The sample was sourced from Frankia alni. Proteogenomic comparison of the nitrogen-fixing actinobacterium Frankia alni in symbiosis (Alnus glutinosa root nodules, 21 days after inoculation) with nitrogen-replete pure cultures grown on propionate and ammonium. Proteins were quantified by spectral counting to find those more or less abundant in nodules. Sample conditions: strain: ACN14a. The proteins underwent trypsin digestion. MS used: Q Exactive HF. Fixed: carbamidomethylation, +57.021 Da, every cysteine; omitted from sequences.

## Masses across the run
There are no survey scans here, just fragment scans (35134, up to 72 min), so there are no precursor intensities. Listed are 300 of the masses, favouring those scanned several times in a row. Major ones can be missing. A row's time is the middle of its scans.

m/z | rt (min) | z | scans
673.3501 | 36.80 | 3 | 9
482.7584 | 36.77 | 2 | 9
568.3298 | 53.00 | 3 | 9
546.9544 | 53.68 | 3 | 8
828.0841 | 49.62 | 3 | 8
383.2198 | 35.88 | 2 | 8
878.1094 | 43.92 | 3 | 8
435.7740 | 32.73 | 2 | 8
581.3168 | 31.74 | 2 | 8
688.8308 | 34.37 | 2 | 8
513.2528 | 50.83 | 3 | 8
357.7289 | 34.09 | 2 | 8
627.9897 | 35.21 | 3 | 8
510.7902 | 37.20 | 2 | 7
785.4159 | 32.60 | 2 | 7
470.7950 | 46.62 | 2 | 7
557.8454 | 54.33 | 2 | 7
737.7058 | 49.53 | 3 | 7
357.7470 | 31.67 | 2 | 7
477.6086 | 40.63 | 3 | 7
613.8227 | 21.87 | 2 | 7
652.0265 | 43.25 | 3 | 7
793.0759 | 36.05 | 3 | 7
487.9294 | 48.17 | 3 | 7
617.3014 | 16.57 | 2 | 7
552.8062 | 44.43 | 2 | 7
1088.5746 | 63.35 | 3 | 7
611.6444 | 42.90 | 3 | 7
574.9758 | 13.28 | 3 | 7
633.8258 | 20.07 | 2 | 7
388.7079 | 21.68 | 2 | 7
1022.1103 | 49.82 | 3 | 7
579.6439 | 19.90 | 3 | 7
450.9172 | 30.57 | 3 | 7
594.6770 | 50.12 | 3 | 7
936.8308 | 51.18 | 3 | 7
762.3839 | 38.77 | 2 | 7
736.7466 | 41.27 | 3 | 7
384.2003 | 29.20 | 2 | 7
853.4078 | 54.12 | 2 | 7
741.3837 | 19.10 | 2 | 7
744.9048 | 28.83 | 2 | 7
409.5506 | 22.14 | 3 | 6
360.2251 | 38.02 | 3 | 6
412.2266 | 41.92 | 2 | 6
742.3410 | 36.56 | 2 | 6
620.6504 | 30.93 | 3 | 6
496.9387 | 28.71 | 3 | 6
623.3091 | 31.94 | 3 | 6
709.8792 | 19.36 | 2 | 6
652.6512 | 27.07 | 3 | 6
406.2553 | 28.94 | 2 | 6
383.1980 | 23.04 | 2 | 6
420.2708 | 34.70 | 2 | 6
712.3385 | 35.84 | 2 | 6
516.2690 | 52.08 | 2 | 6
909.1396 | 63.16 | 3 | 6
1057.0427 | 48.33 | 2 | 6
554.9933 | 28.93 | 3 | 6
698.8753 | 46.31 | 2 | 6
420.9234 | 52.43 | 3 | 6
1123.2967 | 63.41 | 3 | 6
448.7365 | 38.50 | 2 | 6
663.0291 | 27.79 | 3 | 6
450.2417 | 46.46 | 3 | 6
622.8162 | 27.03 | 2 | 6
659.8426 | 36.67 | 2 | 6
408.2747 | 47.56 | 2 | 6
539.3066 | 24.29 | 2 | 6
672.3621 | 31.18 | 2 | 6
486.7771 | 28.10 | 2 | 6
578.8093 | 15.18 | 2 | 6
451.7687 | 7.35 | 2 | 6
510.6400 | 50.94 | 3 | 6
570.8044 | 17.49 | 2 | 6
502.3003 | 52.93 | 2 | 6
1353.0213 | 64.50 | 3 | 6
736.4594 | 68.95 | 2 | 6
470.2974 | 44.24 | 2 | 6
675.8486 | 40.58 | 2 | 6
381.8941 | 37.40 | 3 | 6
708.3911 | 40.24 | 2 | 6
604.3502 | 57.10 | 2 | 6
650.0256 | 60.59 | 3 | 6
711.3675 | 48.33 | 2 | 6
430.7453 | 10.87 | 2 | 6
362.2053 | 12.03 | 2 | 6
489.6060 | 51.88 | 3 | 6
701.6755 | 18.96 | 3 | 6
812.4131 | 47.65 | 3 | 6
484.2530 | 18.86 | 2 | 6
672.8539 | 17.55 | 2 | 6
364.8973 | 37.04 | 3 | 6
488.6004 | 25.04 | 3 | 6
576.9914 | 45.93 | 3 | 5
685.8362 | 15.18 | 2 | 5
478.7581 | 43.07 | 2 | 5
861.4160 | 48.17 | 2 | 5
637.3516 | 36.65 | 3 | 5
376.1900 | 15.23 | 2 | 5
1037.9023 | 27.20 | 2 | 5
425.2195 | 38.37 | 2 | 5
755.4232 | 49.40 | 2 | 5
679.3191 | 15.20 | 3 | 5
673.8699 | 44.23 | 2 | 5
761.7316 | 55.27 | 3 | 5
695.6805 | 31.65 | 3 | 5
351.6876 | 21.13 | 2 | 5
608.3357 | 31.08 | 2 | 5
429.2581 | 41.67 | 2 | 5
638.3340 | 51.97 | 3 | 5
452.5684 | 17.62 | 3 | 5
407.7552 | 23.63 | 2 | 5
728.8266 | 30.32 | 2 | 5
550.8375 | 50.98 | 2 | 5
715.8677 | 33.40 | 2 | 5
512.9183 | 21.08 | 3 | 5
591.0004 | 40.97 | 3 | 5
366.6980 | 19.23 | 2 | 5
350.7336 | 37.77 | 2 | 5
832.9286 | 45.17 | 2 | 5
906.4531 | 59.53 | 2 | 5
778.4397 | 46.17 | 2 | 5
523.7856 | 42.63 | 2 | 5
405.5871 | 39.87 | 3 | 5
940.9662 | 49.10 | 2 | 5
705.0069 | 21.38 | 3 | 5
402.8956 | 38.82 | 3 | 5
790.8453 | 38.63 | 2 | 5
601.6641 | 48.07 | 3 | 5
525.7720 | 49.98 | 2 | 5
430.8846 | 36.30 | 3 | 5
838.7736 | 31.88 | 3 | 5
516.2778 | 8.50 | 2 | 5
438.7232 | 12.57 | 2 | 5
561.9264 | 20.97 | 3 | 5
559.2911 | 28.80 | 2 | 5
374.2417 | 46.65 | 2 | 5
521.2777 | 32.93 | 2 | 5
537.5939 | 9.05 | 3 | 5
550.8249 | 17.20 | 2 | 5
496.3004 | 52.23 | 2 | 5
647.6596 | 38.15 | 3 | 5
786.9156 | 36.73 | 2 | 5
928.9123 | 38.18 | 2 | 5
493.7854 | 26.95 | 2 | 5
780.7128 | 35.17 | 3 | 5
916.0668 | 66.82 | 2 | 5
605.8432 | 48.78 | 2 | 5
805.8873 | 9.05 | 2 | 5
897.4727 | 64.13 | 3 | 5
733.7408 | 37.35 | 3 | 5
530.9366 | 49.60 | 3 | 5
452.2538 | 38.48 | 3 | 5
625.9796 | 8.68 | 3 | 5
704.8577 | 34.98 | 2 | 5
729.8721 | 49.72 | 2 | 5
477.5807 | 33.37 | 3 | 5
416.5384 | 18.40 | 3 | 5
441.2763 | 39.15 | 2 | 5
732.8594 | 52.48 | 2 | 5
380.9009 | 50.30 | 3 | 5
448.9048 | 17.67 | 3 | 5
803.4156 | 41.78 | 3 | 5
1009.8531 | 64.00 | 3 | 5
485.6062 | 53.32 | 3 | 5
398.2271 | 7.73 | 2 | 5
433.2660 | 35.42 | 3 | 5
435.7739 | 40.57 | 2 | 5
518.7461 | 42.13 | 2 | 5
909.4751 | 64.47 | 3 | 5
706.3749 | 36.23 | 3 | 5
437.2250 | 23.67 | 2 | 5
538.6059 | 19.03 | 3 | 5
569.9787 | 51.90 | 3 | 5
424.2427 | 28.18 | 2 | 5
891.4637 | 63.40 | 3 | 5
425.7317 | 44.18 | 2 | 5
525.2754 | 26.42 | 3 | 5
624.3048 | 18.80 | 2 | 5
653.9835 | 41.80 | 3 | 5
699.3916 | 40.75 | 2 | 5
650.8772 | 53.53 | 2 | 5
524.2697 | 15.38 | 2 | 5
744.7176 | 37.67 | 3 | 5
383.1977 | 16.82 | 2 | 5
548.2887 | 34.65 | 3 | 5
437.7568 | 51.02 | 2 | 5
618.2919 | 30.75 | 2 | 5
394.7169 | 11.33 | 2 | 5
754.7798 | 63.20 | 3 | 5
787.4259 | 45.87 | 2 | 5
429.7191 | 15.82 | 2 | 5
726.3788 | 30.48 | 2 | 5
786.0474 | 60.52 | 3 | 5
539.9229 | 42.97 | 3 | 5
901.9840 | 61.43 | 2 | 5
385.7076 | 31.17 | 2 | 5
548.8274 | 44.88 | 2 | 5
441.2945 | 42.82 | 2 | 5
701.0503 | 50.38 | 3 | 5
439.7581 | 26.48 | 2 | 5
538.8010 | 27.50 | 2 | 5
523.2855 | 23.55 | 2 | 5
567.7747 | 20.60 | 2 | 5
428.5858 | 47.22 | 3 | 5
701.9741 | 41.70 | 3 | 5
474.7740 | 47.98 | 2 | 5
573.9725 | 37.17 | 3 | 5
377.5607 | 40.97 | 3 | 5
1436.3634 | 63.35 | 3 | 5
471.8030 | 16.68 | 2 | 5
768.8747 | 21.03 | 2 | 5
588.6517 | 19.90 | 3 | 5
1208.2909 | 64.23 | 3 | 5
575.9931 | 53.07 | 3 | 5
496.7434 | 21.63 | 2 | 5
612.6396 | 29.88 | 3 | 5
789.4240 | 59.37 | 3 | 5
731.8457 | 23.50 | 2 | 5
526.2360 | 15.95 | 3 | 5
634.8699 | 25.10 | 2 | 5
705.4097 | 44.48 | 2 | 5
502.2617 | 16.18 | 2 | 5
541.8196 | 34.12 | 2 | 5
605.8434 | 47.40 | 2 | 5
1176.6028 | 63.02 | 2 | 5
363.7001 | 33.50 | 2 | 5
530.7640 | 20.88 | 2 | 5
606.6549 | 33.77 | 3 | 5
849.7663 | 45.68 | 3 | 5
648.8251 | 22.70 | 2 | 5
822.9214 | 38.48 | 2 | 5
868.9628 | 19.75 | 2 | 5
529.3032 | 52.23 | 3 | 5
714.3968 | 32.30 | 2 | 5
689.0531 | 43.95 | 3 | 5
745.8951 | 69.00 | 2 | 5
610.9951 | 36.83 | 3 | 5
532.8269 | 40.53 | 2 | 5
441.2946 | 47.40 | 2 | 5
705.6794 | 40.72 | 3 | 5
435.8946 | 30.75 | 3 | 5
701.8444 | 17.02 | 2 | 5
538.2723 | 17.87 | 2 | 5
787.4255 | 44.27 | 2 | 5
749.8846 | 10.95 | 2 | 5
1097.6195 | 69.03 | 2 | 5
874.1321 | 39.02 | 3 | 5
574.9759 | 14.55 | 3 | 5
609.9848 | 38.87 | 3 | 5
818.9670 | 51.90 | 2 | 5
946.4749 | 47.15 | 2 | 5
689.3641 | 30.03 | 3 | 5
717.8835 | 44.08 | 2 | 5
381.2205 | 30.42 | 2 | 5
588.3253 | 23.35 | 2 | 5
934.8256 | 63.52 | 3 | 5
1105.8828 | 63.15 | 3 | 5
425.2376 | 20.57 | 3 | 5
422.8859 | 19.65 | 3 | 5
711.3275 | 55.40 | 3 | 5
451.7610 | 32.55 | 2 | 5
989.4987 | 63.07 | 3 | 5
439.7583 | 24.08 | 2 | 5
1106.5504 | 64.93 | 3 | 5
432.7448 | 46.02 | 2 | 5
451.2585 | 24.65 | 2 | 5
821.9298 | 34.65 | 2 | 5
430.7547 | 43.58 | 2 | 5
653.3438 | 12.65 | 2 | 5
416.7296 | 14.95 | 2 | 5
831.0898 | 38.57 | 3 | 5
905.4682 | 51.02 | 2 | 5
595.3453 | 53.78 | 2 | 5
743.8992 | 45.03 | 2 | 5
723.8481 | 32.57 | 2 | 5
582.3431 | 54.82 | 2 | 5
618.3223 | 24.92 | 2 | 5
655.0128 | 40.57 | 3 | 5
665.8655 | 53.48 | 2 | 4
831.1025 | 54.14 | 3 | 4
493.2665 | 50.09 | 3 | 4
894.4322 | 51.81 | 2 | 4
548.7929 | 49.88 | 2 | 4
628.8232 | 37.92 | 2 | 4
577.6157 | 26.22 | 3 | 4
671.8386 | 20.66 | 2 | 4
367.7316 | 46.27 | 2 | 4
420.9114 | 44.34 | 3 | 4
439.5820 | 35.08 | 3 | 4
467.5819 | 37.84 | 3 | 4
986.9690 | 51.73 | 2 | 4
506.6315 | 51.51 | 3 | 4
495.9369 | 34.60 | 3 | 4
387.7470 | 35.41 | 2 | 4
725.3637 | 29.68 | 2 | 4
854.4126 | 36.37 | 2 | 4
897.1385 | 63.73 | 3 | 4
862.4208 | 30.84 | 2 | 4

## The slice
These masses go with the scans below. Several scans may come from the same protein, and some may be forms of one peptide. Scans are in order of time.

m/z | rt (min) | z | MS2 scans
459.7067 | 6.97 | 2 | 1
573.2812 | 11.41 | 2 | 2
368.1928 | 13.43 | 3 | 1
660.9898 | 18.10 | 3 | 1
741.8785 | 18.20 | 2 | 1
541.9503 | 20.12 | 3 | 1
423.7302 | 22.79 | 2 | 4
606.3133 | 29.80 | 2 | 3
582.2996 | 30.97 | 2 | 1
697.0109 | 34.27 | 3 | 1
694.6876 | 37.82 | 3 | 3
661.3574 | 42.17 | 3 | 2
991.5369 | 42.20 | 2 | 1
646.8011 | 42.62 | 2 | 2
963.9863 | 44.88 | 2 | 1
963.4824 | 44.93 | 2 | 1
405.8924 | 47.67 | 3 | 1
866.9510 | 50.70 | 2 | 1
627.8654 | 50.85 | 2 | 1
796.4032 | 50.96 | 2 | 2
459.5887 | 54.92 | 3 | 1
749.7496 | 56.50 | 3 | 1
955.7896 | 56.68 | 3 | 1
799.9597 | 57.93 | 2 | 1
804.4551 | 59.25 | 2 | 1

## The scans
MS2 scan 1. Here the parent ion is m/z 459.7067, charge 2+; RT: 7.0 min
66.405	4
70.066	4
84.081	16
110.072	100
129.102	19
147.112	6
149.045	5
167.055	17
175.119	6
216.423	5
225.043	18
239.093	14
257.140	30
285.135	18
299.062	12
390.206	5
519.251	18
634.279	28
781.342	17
Explained peaks:
110.072	imm(H)
175.119	y1
257.140	a2
285.135	b2
390.206	y4
519.251	y5
634.279	y6
781.342	y7
Top hit: HFDEASGR
Confidence: 0.99
Lower-ranked matches: n/a
From: Aspartyl/glutamyl-tRNA(Asn/Gln) amidotransferase subunit B (gatB, Q0RDI4)

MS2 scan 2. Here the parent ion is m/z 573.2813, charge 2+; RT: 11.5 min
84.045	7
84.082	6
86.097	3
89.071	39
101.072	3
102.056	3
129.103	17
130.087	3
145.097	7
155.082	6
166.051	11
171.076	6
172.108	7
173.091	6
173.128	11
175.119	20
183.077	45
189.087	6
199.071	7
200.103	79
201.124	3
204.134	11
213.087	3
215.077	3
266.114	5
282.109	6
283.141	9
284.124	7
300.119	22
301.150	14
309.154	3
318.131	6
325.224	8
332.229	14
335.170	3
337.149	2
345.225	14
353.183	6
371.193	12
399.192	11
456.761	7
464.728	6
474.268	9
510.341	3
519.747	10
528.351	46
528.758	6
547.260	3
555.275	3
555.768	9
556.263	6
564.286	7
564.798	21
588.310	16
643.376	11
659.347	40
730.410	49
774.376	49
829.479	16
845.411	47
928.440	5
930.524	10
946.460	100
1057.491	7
Explained peaks:
84.045	imm(E-H2O)
101.072	imm(Q)
102.056	imm(E)
145.097	int. TA-CO
155.082	int. TA-H2O
172.108	a2
173.091	int. TA
175.119	y1
183.077	b2-NH3
200.103	b2
283.141	b3-H2O
284.124	b3-NH3
301.150	b3
345.225	y3
464.728	y9-H2O(2+)
474.268	y4
528.758	y10-H2O(2+)
588.310	y5
659.347	y6
774.376	y7
845.411	y8
946.460	y9
1057.491	y10-NH3
Top hit: AQTADANEAVR
Confidence: 0.99
Lower-ranked matches: n/a
From: Cytochrome bc1 complex cytochrome c subunit (qcrC, Q0RFJ2)

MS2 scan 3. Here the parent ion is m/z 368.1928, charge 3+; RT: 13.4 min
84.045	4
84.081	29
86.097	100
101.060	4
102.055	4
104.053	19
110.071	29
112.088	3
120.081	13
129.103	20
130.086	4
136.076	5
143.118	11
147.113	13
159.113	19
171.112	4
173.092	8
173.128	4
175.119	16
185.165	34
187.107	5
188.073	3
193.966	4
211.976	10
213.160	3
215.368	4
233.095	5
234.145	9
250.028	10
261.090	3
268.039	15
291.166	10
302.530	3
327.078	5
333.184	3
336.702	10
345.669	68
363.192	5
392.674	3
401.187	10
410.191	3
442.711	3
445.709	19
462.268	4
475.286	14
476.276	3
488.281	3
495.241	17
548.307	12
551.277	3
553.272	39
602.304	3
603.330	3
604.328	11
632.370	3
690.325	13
Explained peaks:
84.045	imm(E-H2O)
86.097	imm(L/I)
102.055	imm(E)
110.071	imm(H)
112.088	imm(R-NH3)
136.076	imm(Y)
143.118	int. VA-CO
171.112	int. VA
175.119	y1
185.165	a2
213.160	b2
333.184	y3
345.669	y6(2+)
401.187	y7-H2O(2+)
410.191	y7(2+)
445.709	y8(2+)
495.241	y9(2+)
553.272	y5
690.325	y6
Top hit: LVAEHGYTGR
Confidence: 0.99
Lower-ranked matches: n/a
From: Aspartyl/glutamyl-tRNA(Asn/Gln) amidotransferase subunit B (gatB, Q0RDI4)

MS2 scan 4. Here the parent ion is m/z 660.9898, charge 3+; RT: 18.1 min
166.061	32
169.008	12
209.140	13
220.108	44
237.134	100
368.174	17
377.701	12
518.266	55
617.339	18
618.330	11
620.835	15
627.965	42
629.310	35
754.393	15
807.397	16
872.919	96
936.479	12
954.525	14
Explained peaks:
209.140	a2
237.134	b2
368.174	b3
377.701	y8(2+)
518.266	y6
617.339	y7
620.835	y13(2+)
627.965	y18(3+)
754.393	y8
807.397	y16(2+)
872.919	y17(2+)
Top hit: VHMEEDTGKSLHVGGATGR
Confidence: 0.90
Lower-ranked matches: n/a
From: Aspartyl/glutamyl-tRNA(Asn/Gln) amidotransferase subunit B (gatB, Q0RDI4)

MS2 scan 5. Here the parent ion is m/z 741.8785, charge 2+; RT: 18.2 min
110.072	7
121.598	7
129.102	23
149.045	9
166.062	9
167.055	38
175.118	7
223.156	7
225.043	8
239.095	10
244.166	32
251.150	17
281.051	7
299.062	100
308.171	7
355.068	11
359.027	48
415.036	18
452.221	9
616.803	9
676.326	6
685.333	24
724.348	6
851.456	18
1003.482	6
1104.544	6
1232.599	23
Explained peaks:
110.072	imm(H)
175.118	y1
223.156	a2
251.150	b2
308.171	b3
452.221	y3
616.803	y11(2+)
676.326	y12-H2O(2+)
685.333	y12(2+)
1104.544	y9
1232.599	y11
Top hit: IHGATHSLVDYNR
Confidence: 0.95
Lower-ranked matches: n/a
From: Aspartyl/glutamyl-tRNA(Asn/Gln) amidotransferase subunit B (gatB, Q0RDI4)

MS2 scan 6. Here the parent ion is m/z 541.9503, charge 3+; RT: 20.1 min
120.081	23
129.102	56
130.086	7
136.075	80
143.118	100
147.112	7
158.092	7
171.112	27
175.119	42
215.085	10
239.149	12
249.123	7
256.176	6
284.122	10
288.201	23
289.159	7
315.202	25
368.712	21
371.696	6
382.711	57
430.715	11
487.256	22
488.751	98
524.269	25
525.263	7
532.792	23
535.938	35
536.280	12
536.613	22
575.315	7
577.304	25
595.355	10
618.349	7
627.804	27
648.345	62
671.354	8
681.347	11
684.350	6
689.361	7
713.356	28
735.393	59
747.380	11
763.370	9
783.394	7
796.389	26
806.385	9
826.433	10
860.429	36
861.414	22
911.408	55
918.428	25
Explained peaks:
120.081	imm(F)
158.092	y1-NH3
175.119	y1
284.122	int. PGE
289.159	y5(2+)
382.711	b7(2+)
430.715	y8(2+)
488.751	b9(2+)
524.269	b10(2+)
535.938	precursor-H2O(3+)
536.280	precursor-NH3(3+)
536.613	precursor-NH3(3+) isotope
577.304	y5
618.349	b6-NH3
648.345	y6
747.380	b7-NH3
763.370	y7
860.429	y8
Top hit: RRPAPGEPDAPFGTR
Confidence: 0.90
Lower-ranked matches: n/a
From: Aspartyl/glutamyl-tRNA(Asn/Gln) amidotransferase subunit B (gatB, Q0RDI4)

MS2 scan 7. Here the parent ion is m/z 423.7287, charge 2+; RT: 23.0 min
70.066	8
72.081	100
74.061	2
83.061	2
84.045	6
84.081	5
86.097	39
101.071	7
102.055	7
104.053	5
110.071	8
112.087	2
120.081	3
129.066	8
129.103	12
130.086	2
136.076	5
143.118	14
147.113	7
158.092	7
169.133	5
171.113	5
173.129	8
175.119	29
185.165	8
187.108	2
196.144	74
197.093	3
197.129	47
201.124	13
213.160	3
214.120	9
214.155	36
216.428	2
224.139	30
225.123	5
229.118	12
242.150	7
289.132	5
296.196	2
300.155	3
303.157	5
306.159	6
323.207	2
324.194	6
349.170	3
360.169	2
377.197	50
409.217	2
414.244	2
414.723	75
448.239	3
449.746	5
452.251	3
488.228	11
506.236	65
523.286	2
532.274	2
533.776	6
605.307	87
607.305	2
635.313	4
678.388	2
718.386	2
Explained peaks:
72.081	imm(V)
84.045	imm(E-H2O)
86.097	imm(L/I)
101.071	a1
102.055	imm(E)
104.053	imm(M)
112.087	imm(R-NH3)
158.092	y1-NH3
175.119	y1
185.165	int. IV-CO
201.124	int. VE-CO
213.160	int. IV
214.155	a2
224.139	b2-H2O
225.123	b2-NH3
229.118	int. VE
242.150	b2
289.132	y2-NH3
300.155	int. VEA
303.157	y5(2+)
306.159	y2
323.207	b3-H2O
324.194	b3-NH3
360.169	y3-NH3
377.197	y3
414.723	precursor-H2O(2+)
452.251	b4-H2O
488.228	y4-H2O
506.236	y4
523.286	b5-H2O
605.307	y5
718.386	y6
Top hit: QIVEAMR
Confidence: 0.99
Lower-ranked matches: n/a
From: Cytochrome bc1 complex cytochrome c subunit (qcrC, Q0RFJ2)

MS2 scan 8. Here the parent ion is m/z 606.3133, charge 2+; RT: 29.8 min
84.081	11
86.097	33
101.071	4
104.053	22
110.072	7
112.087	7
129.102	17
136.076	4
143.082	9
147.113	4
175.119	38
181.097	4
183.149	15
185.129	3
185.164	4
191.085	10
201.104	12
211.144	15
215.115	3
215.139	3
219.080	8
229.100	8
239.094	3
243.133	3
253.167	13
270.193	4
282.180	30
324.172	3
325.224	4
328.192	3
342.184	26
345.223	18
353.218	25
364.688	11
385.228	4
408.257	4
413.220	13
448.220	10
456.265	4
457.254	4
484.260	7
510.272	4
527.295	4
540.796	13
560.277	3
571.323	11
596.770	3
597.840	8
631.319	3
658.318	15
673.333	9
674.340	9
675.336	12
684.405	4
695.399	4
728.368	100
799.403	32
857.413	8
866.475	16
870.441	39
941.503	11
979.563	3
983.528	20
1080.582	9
Explained peaks:
86.097	imm(L/I)
101.071	imm(Q)
104.053	imm(M)
112.087	imm(R-NH3)
143.082	int. AA
175.119	y1
183.149	int. PL-CO
185.129	int. LA
201.104	a2
211.144	int. PL
229.100	b2
282.180	int. PLA
324.172	b3-H2O
342.184	b3
353.218	int. PLAA
364.688	y7(2+)
385.228	a4
413.220	b4
456.265	a5
484.260	b5
540.796	y11(2+)
560.277	y5
631.319	y6
728.368	y7
799.403	y8
870.441	y9
983.528	y10
1080.582	y11
Top hit: MPLAAPAAQADR
Confidence: 0.99
Lower-ranked matches: n/a
From: Cytochrome bc1 complex cytochrome c subunit (qcrC, Q0RFJ2)
Likely also present: LRQELPEIGR (2+), giving b2 270.193, y3 345.223, b4 527.295, y5 571.323, y6 684.405, b7 866.475, y8 941.503

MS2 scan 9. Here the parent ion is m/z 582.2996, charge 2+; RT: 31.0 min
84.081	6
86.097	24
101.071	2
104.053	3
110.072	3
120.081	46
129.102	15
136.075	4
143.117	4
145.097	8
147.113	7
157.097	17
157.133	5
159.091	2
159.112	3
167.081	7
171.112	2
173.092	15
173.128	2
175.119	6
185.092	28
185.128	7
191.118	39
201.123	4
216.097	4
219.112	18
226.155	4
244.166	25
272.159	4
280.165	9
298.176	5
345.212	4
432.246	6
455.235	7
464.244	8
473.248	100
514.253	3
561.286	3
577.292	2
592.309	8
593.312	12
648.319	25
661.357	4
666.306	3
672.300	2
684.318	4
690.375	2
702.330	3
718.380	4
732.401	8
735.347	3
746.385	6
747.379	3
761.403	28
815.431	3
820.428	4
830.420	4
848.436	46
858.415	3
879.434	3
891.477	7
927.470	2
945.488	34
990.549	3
Explained peaks:
84.081	imm(K-NH3)
86.097	imm(L/I)
120.081	imm(F)
129.102	y1-H2O
147.113	y1
157.097	int. PS-CO
167.081	int. PS-H2O
173.128	int. SL-CO
185.092	int. PS
191.118	a2
201.123	int. SL
219.112	b2
226.155	y2-H2O
244.166	y2
280.165	int. PSL-H2O
298.176	int. PSL
345.212	y3
432.246	y4
464.244	y9-H2O(2+)
473.248	y9(2+)
514.253	int. PSLSE
561.286	y5
648.319	y6
761.403	y7
830.420	y8-H2O
848.436	y8
927.470	y9-H2O
945.488	y9
Top hit: FAPSLSESTPK
Confidence: 0.99
Lower-ranked matches: n/a
From: Cytochrome bc1 complex cytochrome c subunit (qcrC, Q0RFJ2)

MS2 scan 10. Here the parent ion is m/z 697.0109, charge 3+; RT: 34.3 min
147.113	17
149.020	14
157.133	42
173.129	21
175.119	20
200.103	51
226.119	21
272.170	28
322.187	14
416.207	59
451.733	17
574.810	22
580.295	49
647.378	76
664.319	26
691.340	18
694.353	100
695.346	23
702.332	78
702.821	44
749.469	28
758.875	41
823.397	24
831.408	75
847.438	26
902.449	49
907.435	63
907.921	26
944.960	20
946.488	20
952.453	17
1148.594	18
Explained peaks:
173.129	a2
175.119	y1
322.187	int. LAH
416.207	y7(2+)
451.733	y8(2+)
691.340	precursor-NH3(3+)
694.353	y6
702.332	y13(2+)
758.875	y14(2+)
823.397	y15(2+)
831.408	y7
902.449	y8
944.960	y17(2+)
Top hit: VTDKELSDADLAHGGELYR
Confidence: 0.90
Lower-ranked matches: n/a
From: Cytochrome bc1 complex cytochrome c subunit (qcrC, Q0RFJ2)

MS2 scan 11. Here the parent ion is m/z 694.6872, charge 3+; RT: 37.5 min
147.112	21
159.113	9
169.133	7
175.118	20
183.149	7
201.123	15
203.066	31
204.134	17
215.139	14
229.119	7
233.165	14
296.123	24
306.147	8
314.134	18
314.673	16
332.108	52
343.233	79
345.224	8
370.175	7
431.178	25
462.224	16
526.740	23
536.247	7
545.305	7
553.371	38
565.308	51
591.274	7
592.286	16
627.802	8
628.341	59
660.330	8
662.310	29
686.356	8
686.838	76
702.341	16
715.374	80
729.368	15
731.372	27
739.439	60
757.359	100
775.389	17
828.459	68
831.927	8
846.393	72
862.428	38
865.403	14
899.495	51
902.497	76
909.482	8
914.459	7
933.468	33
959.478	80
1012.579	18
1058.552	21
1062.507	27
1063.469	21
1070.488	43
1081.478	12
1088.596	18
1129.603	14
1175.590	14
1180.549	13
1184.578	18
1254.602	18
Explained peaks:
175.118	y1
296.123	int. PSE-H2O
306.147	b7-H2O(2+)
314.134	int. PSE
314.673	y6(2+)
345.224	y3
370.175	b8-H2O(2+)
462.224	b10-H2O(2+)
526.740	b11-H2O(2+)
592.286	b12(2+)
627.802	b13(2+)
628.341	y6
715.374	y7
729.368	a8
757.359	b8
828.459	y8
899.495	y9
1012.579	y10
1070.488	b11
1254.602	b13
Top hit: RAADAGSQPSELAISPADVAR
Confidence: 0.90
Lower-ranked matches: n/a
From: Aspartyl/glutamyl-tRNA(Asn/Gln) amidotransferase subunit B (gatB, Q0RDI4)

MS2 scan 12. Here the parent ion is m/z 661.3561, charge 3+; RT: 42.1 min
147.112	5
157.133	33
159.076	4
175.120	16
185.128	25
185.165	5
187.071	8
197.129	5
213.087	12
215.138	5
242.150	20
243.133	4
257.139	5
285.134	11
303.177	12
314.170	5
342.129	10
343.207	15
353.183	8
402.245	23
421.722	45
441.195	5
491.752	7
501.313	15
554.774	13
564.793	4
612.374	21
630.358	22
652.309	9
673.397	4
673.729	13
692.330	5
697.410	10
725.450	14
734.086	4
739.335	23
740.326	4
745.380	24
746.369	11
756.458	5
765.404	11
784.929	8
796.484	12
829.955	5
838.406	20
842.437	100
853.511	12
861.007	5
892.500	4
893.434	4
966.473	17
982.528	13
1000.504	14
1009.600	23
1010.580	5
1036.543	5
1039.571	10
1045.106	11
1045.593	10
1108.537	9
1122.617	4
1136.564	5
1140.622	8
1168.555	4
Explained peaks:
157.133	int. LA-CO
159.076	int. GT
175.120	y1
185.128	int. LA
187.071	int. GE
213.087	int. PD
242.150	int. LAG
303.177	y3
342.129	int. PDE
402.245	y4
421.722	y8(2+)
441.195	int. PDEV
491.752	y10-H2O(2+)
501.313	y5
612.374	b6
630.358	y6
725.450	b7
745.380	y7
796.484	b8
842.437	y8
853.511	b9
1000.504	y10
1039.571	b11
1122.617	b12-H2O
1140.622	b12
1168.555	y12-H2O
Top hit: KVIDGVLAGEGTPDEVVAGR
Confidence: 0.99
Lower-ranked matches: n/a
From: Aspartyl/glutamyl-tRNA(Asn/Gln) amidotransferase subunit B (gatB, Q0RDI4)

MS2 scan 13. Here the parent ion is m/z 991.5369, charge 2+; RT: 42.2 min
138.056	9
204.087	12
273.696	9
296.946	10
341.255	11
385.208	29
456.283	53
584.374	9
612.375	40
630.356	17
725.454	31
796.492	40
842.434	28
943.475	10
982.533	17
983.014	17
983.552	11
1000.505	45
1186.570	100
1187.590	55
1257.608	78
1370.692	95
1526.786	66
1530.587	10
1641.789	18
Same neutral mass as scan 12, in a different charge state and at about the same time. Recurring here: scan 12's b6, b7, b8, y6, y8 and y10.
Explained peaks:
341.255	b3
385.208	int. VIDG
456.283	b4
584.374	a6
612.375	b6
630.356	y6
725.454	b7
796.492	b8
842.434	y8
943.475	y9
982.533	precursor-H2O(2+)
983.014	precursor-NH3(2+)
1000.505	y10
1186.570	y12
1257.608	y13
1370.692	y14
1526.786	y16
Top hit: KVIDGVLAGEGTPDEVVAGR
Confidence: 0.90
Lower-ranked matches: n/a
From: Aspartyl/glutamyl-tRNA(Asn/Gln) amidotransferase subunit B (gatB, Q0RDI4)

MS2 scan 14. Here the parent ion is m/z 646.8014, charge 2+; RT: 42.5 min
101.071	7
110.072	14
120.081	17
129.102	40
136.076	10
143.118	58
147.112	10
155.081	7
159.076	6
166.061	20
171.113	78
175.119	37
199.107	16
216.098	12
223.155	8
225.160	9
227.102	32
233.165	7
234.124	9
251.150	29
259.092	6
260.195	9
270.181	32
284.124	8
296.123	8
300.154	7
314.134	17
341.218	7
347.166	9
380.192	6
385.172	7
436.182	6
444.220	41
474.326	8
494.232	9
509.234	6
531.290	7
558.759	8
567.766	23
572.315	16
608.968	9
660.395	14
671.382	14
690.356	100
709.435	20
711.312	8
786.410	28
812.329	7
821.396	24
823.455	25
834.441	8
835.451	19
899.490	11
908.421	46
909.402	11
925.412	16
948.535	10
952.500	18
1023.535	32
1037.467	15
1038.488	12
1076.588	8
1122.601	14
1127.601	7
Explained peaks:
120.081	imm(F)
159.076	b2
175.119	y1
284.124	int. GPE
296.123	int. PES-H2O
314.134	int. PES
347.166	y3
385.172	b4
494.232	y4
558.759	y10-H2O(2+)
567.766	y10(2+)
690.356	y6
821.396	y7
908.421	y8
1037.467	y9
Top hit: TGPESMPVFGDR
Confidence: 0.99
Lower-ranked matches: n/a
From: Cytochrome bc1 complex cytochrome c subunit (qcrC, Q0RFJ2)

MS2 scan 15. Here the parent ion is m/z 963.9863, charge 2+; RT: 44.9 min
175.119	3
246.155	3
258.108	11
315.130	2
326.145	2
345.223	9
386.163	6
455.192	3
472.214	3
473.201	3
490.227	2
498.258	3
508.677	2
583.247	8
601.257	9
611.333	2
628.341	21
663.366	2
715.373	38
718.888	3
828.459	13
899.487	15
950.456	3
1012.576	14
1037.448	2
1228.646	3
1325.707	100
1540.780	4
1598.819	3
Explained peaks:
175.119	y1
246.155	y2
258.108	b3
315.130	int. ADAG
345.223	y3
386.163	b5
455.192	b6-H2O
473.201	b6
498.258	int. PSELA
583.247	b7-H2O
601.257	b7
628.341	y6
663.366	y13(2+)
715.373	y7
828.459	y8
899.487	y9
1012.576	y10
1228.646	y12
1325.707	y13
1540.780	y15
Top hit: AADAGSQPSELAISPADVAR selected as M+1
Confidence: 0.98
Lower-ranked matches: n/a
From: Aspartyl/glutamyl-tRNA(Asn/Gln) amidotransferase subunit B (gatB, Q0RDI4)

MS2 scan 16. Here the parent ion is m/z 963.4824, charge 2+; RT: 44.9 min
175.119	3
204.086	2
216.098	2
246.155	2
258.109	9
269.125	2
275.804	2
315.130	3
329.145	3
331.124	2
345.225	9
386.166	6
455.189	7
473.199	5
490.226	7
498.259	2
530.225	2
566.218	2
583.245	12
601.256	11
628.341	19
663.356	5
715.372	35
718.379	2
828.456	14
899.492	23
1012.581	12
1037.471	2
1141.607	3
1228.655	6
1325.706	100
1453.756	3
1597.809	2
Compared with scan 11, this peptide measures about 156.09 Da lighter. Recurring here: scan 11's y1, y3, y6, y7, y8, y9 and y10. Shifted by that mass: that scan's b8 to 601.256 (b7 here).
Explained peaks:
175.119	y1
216.098	int. SQ
246.155	y2
258.109	b3
315.130	int. ADAG
329.145	b4
331.124	int. DAGS
345.225	y3
386.166	b5
455.189	b6-H2O
473.199	b6
498.259	int. PSELA
583.245	b7-H2O
601.256	b7
628.341	y6
663.356	y13(2+)
715.372	y7
718.379	y14-H2O(2+)
828.456	y8
899.492	y9
1012.581	y10
1141.607	y11
1228.655	y12
1325.706	y13
1453.756	y14
1597.809	y16
Top hit: AADAGSQPSELAISPADVAR
Confidence: 0.99
Lower-ranked matches: n/a
From: Aspartyl/glutamyl-tRNA(Asn/Gln) amidotransferase subunit B (gatB, Q0RDI4)

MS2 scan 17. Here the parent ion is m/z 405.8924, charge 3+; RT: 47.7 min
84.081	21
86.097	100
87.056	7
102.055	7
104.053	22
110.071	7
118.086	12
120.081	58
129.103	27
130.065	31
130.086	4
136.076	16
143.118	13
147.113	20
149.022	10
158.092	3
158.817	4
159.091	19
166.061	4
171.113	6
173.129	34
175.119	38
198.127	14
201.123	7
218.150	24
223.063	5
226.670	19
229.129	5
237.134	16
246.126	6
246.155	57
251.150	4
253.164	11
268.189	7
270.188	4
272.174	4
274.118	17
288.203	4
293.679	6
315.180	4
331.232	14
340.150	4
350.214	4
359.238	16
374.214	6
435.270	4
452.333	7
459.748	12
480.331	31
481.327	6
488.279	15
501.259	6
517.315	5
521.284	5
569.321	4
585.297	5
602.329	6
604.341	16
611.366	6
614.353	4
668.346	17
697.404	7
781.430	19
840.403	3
Explained peaks:
84.081	imm(K-NH3)
86.097	imm(L/I)
87.056	imm(N)
102.055	imm(E)
158.092	b2(2+)
159.091	imm(W)
175.119	y1
229.129	y2-NH3
246.155	y2
315.180	b2
359.238	y3
488.279	y4
501.259	b3
521.284	b8(2+)
585.297	y5-NH3
602.329	y5
614.353	b4
697.404	y6-H2O
840.403	b6-NH3
Top hit: KWWLNELAR
Confidence: 0.99
Lower-ranked matches: n/a
From: Aspartyl/glutamyl-tRNA(Asn/Gln) amidotransferase subunit B (gatB, Q0RDI4)
Likely also present: LRPLMSWIAK (3+), giving y1 147.113, y2 218.150, y3 331.232, b4 480.331, y4 517.315, y5 604.341, b5 611.366

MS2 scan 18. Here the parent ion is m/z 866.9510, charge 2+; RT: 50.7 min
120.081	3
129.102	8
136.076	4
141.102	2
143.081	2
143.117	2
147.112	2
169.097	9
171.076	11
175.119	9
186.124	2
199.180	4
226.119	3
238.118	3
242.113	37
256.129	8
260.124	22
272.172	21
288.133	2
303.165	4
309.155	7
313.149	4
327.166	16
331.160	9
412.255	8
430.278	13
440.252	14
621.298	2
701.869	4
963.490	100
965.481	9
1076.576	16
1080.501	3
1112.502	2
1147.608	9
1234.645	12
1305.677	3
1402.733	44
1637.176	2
Explained peaks:
136.076	imm(Y)
141.102	int. AP-CO
143.081	int. AA
169.097	int. AP
171.076	b2-H2O
175.119	y1
238.118	int. PAS-H2O
242.113	b3-H2O
256.129	int. PAS
260.124	b3
303.165	a4
313.149	b4-H2O
327.166	int. APAS
331.160	b4
430.278	y4
440.252	int. PASAL
701.869	y14(2+)
963.490	y9
1076.576	y10
1147.608	y11
1234.645	y12
1305.677	y13
1402.733	y14
Top hit: STAAPASALPSYADALAR
Confidence: 0.99
Lower-ranked matches: n/a
From: Aspartyl/glutamyl-tRNA(Asn/Gln) amidotransferase subunit B (gatB, Q0RDI4)

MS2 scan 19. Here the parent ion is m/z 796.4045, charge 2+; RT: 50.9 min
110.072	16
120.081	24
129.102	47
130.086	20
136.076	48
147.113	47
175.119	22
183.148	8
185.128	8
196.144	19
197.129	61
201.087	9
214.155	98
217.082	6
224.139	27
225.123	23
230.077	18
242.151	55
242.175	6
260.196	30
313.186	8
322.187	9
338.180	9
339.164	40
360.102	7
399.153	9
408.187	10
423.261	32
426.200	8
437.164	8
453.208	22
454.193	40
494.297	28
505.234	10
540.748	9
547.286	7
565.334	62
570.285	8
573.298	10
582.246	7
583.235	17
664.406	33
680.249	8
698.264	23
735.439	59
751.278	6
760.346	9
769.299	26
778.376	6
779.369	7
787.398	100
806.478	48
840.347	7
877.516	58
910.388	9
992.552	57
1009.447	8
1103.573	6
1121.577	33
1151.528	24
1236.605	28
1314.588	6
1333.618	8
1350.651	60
Explained peaks:
129.102	y1-H2O
130.086	y1-NH3
136.076	imm(Y)
147.113	y1
214.155	a2
224.139	b2-H2O
225.123	b2-NH3
230.077	int. ND
242.151	b2
260.196	y2
313.186	int. AAAV
338.180	b3-H2O
339.164	b3-NH3
360.102	int. DED
423.261	y3
453.208	b4-H2O
454.193	b4-NH3
494.297	y4
565.334	y5
582.246	b5-H2O
583.235	b5-NH3
664.406	y6
698.264	b6-NH3
735.439	y7
769.299	b7-NH3
787.398	precursor-H2O(2+)
806.478	y8
840.347	b8-NH3
877.516	y9
910.388	b9-H2O
992.552	y10
1009.447	b10-H2O
1103.573	y11-H2O
1121.577	y11
1151.528	b12-H2O
1236.605	y12
1314.588	b13-H2O
1333.618	y13-NH3
1350.651	y13
Top hit: QLNDEDAAAVAAYIK
Confidence: 0.99
Lower-ranked matches: n/a
From: Cytochrome bc1 complex cytochrome c subunit (qcrC, Q0RFJ2)

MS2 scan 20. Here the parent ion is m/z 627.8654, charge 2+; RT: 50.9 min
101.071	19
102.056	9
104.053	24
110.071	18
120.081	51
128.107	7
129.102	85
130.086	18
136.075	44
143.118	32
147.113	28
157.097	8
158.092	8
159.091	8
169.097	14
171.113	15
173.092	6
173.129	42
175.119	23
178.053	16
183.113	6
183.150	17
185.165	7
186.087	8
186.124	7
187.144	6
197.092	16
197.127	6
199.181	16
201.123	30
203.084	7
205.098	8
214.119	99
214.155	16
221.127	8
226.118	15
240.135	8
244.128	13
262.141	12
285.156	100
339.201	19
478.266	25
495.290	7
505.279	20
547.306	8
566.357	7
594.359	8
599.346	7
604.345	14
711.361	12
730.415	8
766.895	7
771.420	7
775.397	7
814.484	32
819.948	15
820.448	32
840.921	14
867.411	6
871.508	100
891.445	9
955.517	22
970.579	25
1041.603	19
Explained peaks:
104.053	imm(M)
129.102	y1-H2O
130.086	y1-NH3
147.113	y1
186.124	a2
197.092	b2-NH3
214.119	b2
285.156	b3
505.279	y5
604.345	y6
814.484	y8
871.508	y9
970.579	y10
1041.603	y11
Top hit: VNAVGPLVGAVMK
Confidence: 0.99
Lower-ranked matches: n/a
From: Aspartyl/glutamyl-tRNA(Asn/Gln) amidotransferase subunit B (gatB, Q0RDI4)

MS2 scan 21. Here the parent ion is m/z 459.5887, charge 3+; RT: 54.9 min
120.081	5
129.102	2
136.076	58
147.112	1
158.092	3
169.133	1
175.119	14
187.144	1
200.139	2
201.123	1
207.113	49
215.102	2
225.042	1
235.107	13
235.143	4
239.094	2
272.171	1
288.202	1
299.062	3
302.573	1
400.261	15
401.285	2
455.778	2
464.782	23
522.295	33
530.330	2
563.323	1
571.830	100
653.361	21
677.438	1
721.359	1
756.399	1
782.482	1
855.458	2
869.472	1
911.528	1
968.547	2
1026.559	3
Explained peaks:
136.076	imm(Y)
158.092	y1-NH3
175.119	y1
207.113	a2
215.102	int. VD
235.107	b2
288.202	y2
400.261	y6(2+)
401.285	y3
455.778	y7-H2O(2+)
464.782	y7(2+)
522.295	y8(2+)
530.330	y4
571.830	y9(2+)
653.361	y10(2+)
782.482	y6-NH3
911.528	y7-NH3
1026.559	y8-NH3
Top hit: AYVDELRELIR
Confidence: 0.99
Lower-ranked matches: n/a
From: Aspartyl/glutamyl-tRNA(Asn/Gln) amidotransferase subunit B (gatB, Q0RDI4)

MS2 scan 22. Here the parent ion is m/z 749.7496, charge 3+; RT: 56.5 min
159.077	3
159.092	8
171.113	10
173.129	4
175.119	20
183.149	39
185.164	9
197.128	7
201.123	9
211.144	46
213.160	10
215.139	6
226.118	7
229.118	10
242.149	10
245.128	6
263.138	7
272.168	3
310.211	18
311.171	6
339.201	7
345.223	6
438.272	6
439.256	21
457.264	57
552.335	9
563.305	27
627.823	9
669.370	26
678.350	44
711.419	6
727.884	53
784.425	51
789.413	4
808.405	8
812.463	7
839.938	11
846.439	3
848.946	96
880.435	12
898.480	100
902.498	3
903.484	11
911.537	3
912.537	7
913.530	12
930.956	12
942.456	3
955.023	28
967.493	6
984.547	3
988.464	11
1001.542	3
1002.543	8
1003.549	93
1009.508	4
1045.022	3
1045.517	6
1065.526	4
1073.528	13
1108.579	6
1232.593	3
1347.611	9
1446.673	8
Explained peaks:
171.113	int. GI
173.129	int. VT-CO
175.119	y1
183.149	int. IP-CO
185.164	int. LV-CO
201.123	int. VT
211.144	int. IP
213.160	int. LV
229.118	int. VE
242.149	b3
310.211	int. PLV
339.201	b4
345.223	y3
439.256	int. PLVE
457.264	y8(2+)
552.335	int. PLVEI
563.305	y10(2+)
627.823	y11(2+)
669.370	y18(3+)
678.350	y12(2+)
727.884	y13(2+)
784.425	y14(2+)
839.938	y15-H2O(2+)
848.946	y15(2+)
898.480	y16(2+)
955.023	y17(2+)
1001.542	b19(2+)
1003.549	y18(2+)
1108.579	y10-NH3
Top hit: AGIPLVEIVTEPDVRSPEVAR
Confidence: 0.99
Lower-ranked matches: n/a
From: Aspartyl/glutamyl-tRNA(Asn/Gln) amidotransferase subunit B (gatB, Q0RDI4)

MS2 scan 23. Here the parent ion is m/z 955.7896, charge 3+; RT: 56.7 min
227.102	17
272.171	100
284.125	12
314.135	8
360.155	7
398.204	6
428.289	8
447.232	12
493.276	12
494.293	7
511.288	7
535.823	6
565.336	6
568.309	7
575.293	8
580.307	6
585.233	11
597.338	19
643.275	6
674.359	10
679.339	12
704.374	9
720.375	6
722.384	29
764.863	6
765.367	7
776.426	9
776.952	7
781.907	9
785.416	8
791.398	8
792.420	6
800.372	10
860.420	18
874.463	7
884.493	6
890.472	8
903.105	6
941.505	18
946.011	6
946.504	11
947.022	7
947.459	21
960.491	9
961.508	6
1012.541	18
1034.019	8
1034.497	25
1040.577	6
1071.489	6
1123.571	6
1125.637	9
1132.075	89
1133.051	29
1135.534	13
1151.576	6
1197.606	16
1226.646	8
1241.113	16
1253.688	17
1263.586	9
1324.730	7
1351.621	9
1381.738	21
Explained peaks:
284.125	int. GPE
314.135	int. PES
494.293	y4
565.336	y5
585.233	b6-H2O
874.463	y16(2+)
903.105	y25(3+)
960.491	y18(2+)
1034.019	y19(2+)
1123.571	y21-NH3(2+)
1132.075	y21(2+)
1197.606	y22(2+)
1241.113	y23(2+)
1351.621	b26-NH3(2+)
Top hit: TGPESMPVFGDRQLNDEDAAAVAAYIK
Confidence: 0.90
Lower-ranked matches: n/a
From: Cytochrome bc1 complex cytochrome c subunit (qcrC, Q0RFJ2)

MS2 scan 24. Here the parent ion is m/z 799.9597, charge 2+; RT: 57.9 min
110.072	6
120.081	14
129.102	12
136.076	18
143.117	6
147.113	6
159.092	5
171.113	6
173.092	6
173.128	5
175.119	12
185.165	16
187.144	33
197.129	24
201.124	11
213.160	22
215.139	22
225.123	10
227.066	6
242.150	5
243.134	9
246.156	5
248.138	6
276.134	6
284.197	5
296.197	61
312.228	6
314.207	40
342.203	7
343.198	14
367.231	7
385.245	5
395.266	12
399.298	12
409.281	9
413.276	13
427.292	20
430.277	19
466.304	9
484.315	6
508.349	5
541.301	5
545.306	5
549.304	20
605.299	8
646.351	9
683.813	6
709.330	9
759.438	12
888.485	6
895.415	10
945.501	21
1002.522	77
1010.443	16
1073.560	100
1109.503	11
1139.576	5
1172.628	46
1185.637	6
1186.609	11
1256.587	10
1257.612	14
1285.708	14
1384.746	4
Explained peaks:
143.117	int. VA-CO
171.113	int. VA
173.128	int. TV-CO
175.119	y1
185.165	int. VL-CO
187.144	a2
197.129	b2-H2O
201.124	int. TV
213.160	int. VL
215.139	b2
225.123	int. EL-H2O
243.134	int. EL
246.156	y2
284.197	int. LVA
296.197	b3-H2O
312.228	int. VLV
314.207	b3
399.298	a4
409.281	b4-H2O
413.276	int. TVLV
427.292	b4
430.277	y4
508.349	b5-H2O
545.306	y5
646.351	y6
759.438	y7
888.485	y8
945.501	y9
1002.522	y10
1073.560	y11
1172.628	y12
1285.708	y13
Top hit: ITVLVAGGELTDALAR
Confidence: 0.99
Lower-ranked matches: n/a
From: Aspartyl/glutamyl-tRNA(Asn/Gln) amidotransferase subunit B (gatB, Q0RDI4)
Likely also present: TIQFVDWCPTGFK (2+), giving y1 147.113, b3 343.198, y5 549.304, y6 709.330, y7 895.415, y8 1010.443, y9 1109.503

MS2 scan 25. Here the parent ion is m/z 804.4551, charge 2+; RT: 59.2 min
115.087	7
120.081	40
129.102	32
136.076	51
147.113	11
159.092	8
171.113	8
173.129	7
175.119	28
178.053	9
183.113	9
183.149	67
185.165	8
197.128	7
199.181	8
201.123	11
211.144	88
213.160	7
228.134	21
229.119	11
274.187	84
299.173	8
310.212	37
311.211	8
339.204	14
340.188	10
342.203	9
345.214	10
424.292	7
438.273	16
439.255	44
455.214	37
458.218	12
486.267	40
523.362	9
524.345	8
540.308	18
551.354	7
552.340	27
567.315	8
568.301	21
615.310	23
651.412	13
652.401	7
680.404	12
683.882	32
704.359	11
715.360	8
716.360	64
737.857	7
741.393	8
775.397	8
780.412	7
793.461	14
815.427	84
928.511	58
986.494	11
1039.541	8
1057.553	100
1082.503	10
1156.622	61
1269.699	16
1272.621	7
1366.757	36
Compared with scan 22, this peptide measures about 639.33 Da lighter. Shared peaks include that scan's b4 and y1. Moved by the same mass, divided by the ion's charge: that scan's y18(2+) to 683.882 (y12(2+) here).
Explained peaks:
171.113	int. GI
173.129	int. VT-CO
175.119	y1
183.113	int. VT-H2O
183.149	int. IP-CO
185.165	int. LV-CO
201.123	int. VT
211.144	int. IP
213.160	int. LV
229.119	int. VE
274.187	y2
310.212	int. PLV
339.204	b4
342.203	int. LVE
439.255	int. PLVE
486.267	y4
523.362	a6
551.354	b6
552.340	int. PLVEI
615.310	y5
651.412	int. PLVEIV
652.401	a7
680.404	b7
683.882	y12(2+)
716.360	y6
815.427	y7
928.511	y8
1039.541	y9-H2O
1057.553	y9
1156.622	y10
1269.699	y11
1366.757	y12
Top hit: AGIPLVEIVTEPDVR
Confidence: 0.99
Lower-ranked matches: n/a
From: Aspartyl/glutamyl-tRNA(Asn/Gln) amidotransferase subunit B (gatB, Q0RDI4)

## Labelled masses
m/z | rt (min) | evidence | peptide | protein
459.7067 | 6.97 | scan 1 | HFDEASGR | gatB
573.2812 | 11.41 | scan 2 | AQTADANEAVR | qcrC
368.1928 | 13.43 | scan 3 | LVAEHGYTGR | gatB
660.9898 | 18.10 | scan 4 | VHMEEDTGKSLHVGGATGR | gatB
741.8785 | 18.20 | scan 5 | IHGATHSLVDYNR | gatB
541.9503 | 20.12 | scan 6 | RRPAPGEPDAPFGTR | gatB
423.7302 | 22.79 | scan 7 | QIVEAMR | qcrC
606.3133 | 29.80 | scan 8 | MPLAAPAAQADR | qcrC
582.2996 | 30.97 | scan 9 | FAPSLSESTPK | qcrC
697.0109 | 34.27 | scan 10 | VTDKELSDADLAHGGELYR | qcrC
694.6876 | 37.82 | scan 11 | RAADAGSQPSELAISPADVAR | gatB
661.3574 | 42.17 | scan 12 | KVIDGVLAGEGTPDEVVAGR | gatB
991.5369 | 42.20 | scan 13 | KVIDGVLAGEGTPDEVVAGR | gatB
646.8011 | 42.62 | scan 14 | TGPESMPVFGDR | qcrC
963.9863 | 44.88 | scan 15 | AADAGSQPSELAISPADVAR selected as M+1 | gatB
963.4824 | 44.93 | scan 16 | AADAGSQPSELAISPADVAR | gatB
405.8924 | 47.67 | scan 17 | KWWLNELAR | gatB
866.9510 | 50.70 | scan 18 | STAAPASALPSYADALAR | gatB
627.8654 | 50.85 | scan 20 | VNAVGPLVGAVMK | gatB
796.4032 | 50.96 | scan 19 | QLNDEDAAAVAAYIK | qcrC
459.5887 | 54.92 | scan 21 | AYVDELRELIR | gatB
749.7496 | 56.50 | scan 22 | AGIPLVEIVTEPDVRSPEVAR | gatB
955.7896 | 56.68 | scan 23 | TGPESMPVFGDRQLNDEDAAAVAAYIK | qcrC
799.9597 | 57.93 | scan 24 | ITVLVAGGELTDALAR | gatB
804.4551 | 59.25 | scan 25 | AGIPLVEIVTEPDVR | gatB

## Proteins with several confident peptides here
- Scans 1, 3, 4, 5, 6, 11, 12, 13, 15, 16, 17, 18, 20, 21, 22, 24 and 25: 15 peptides of Aspartyl/glutamyl-tRNA(Asn/Gln) amidotransferase subunit B (gatB, Q0RDI4). These scans cover residues 2-19, 138-201, 225-239, 278-285, 334-343, 372-437 and 471-483 of its 505 residues.
- Scans 2, 7, 8, 9, 10, 14, 19 and 23: 8 peptides of Cytochrome bc1 complex cytochrome c subunit (qcrC, Q0RFJ2). These scans cover residues 84-94, 138-149, 178-196 and 217-261 of its 307 residues.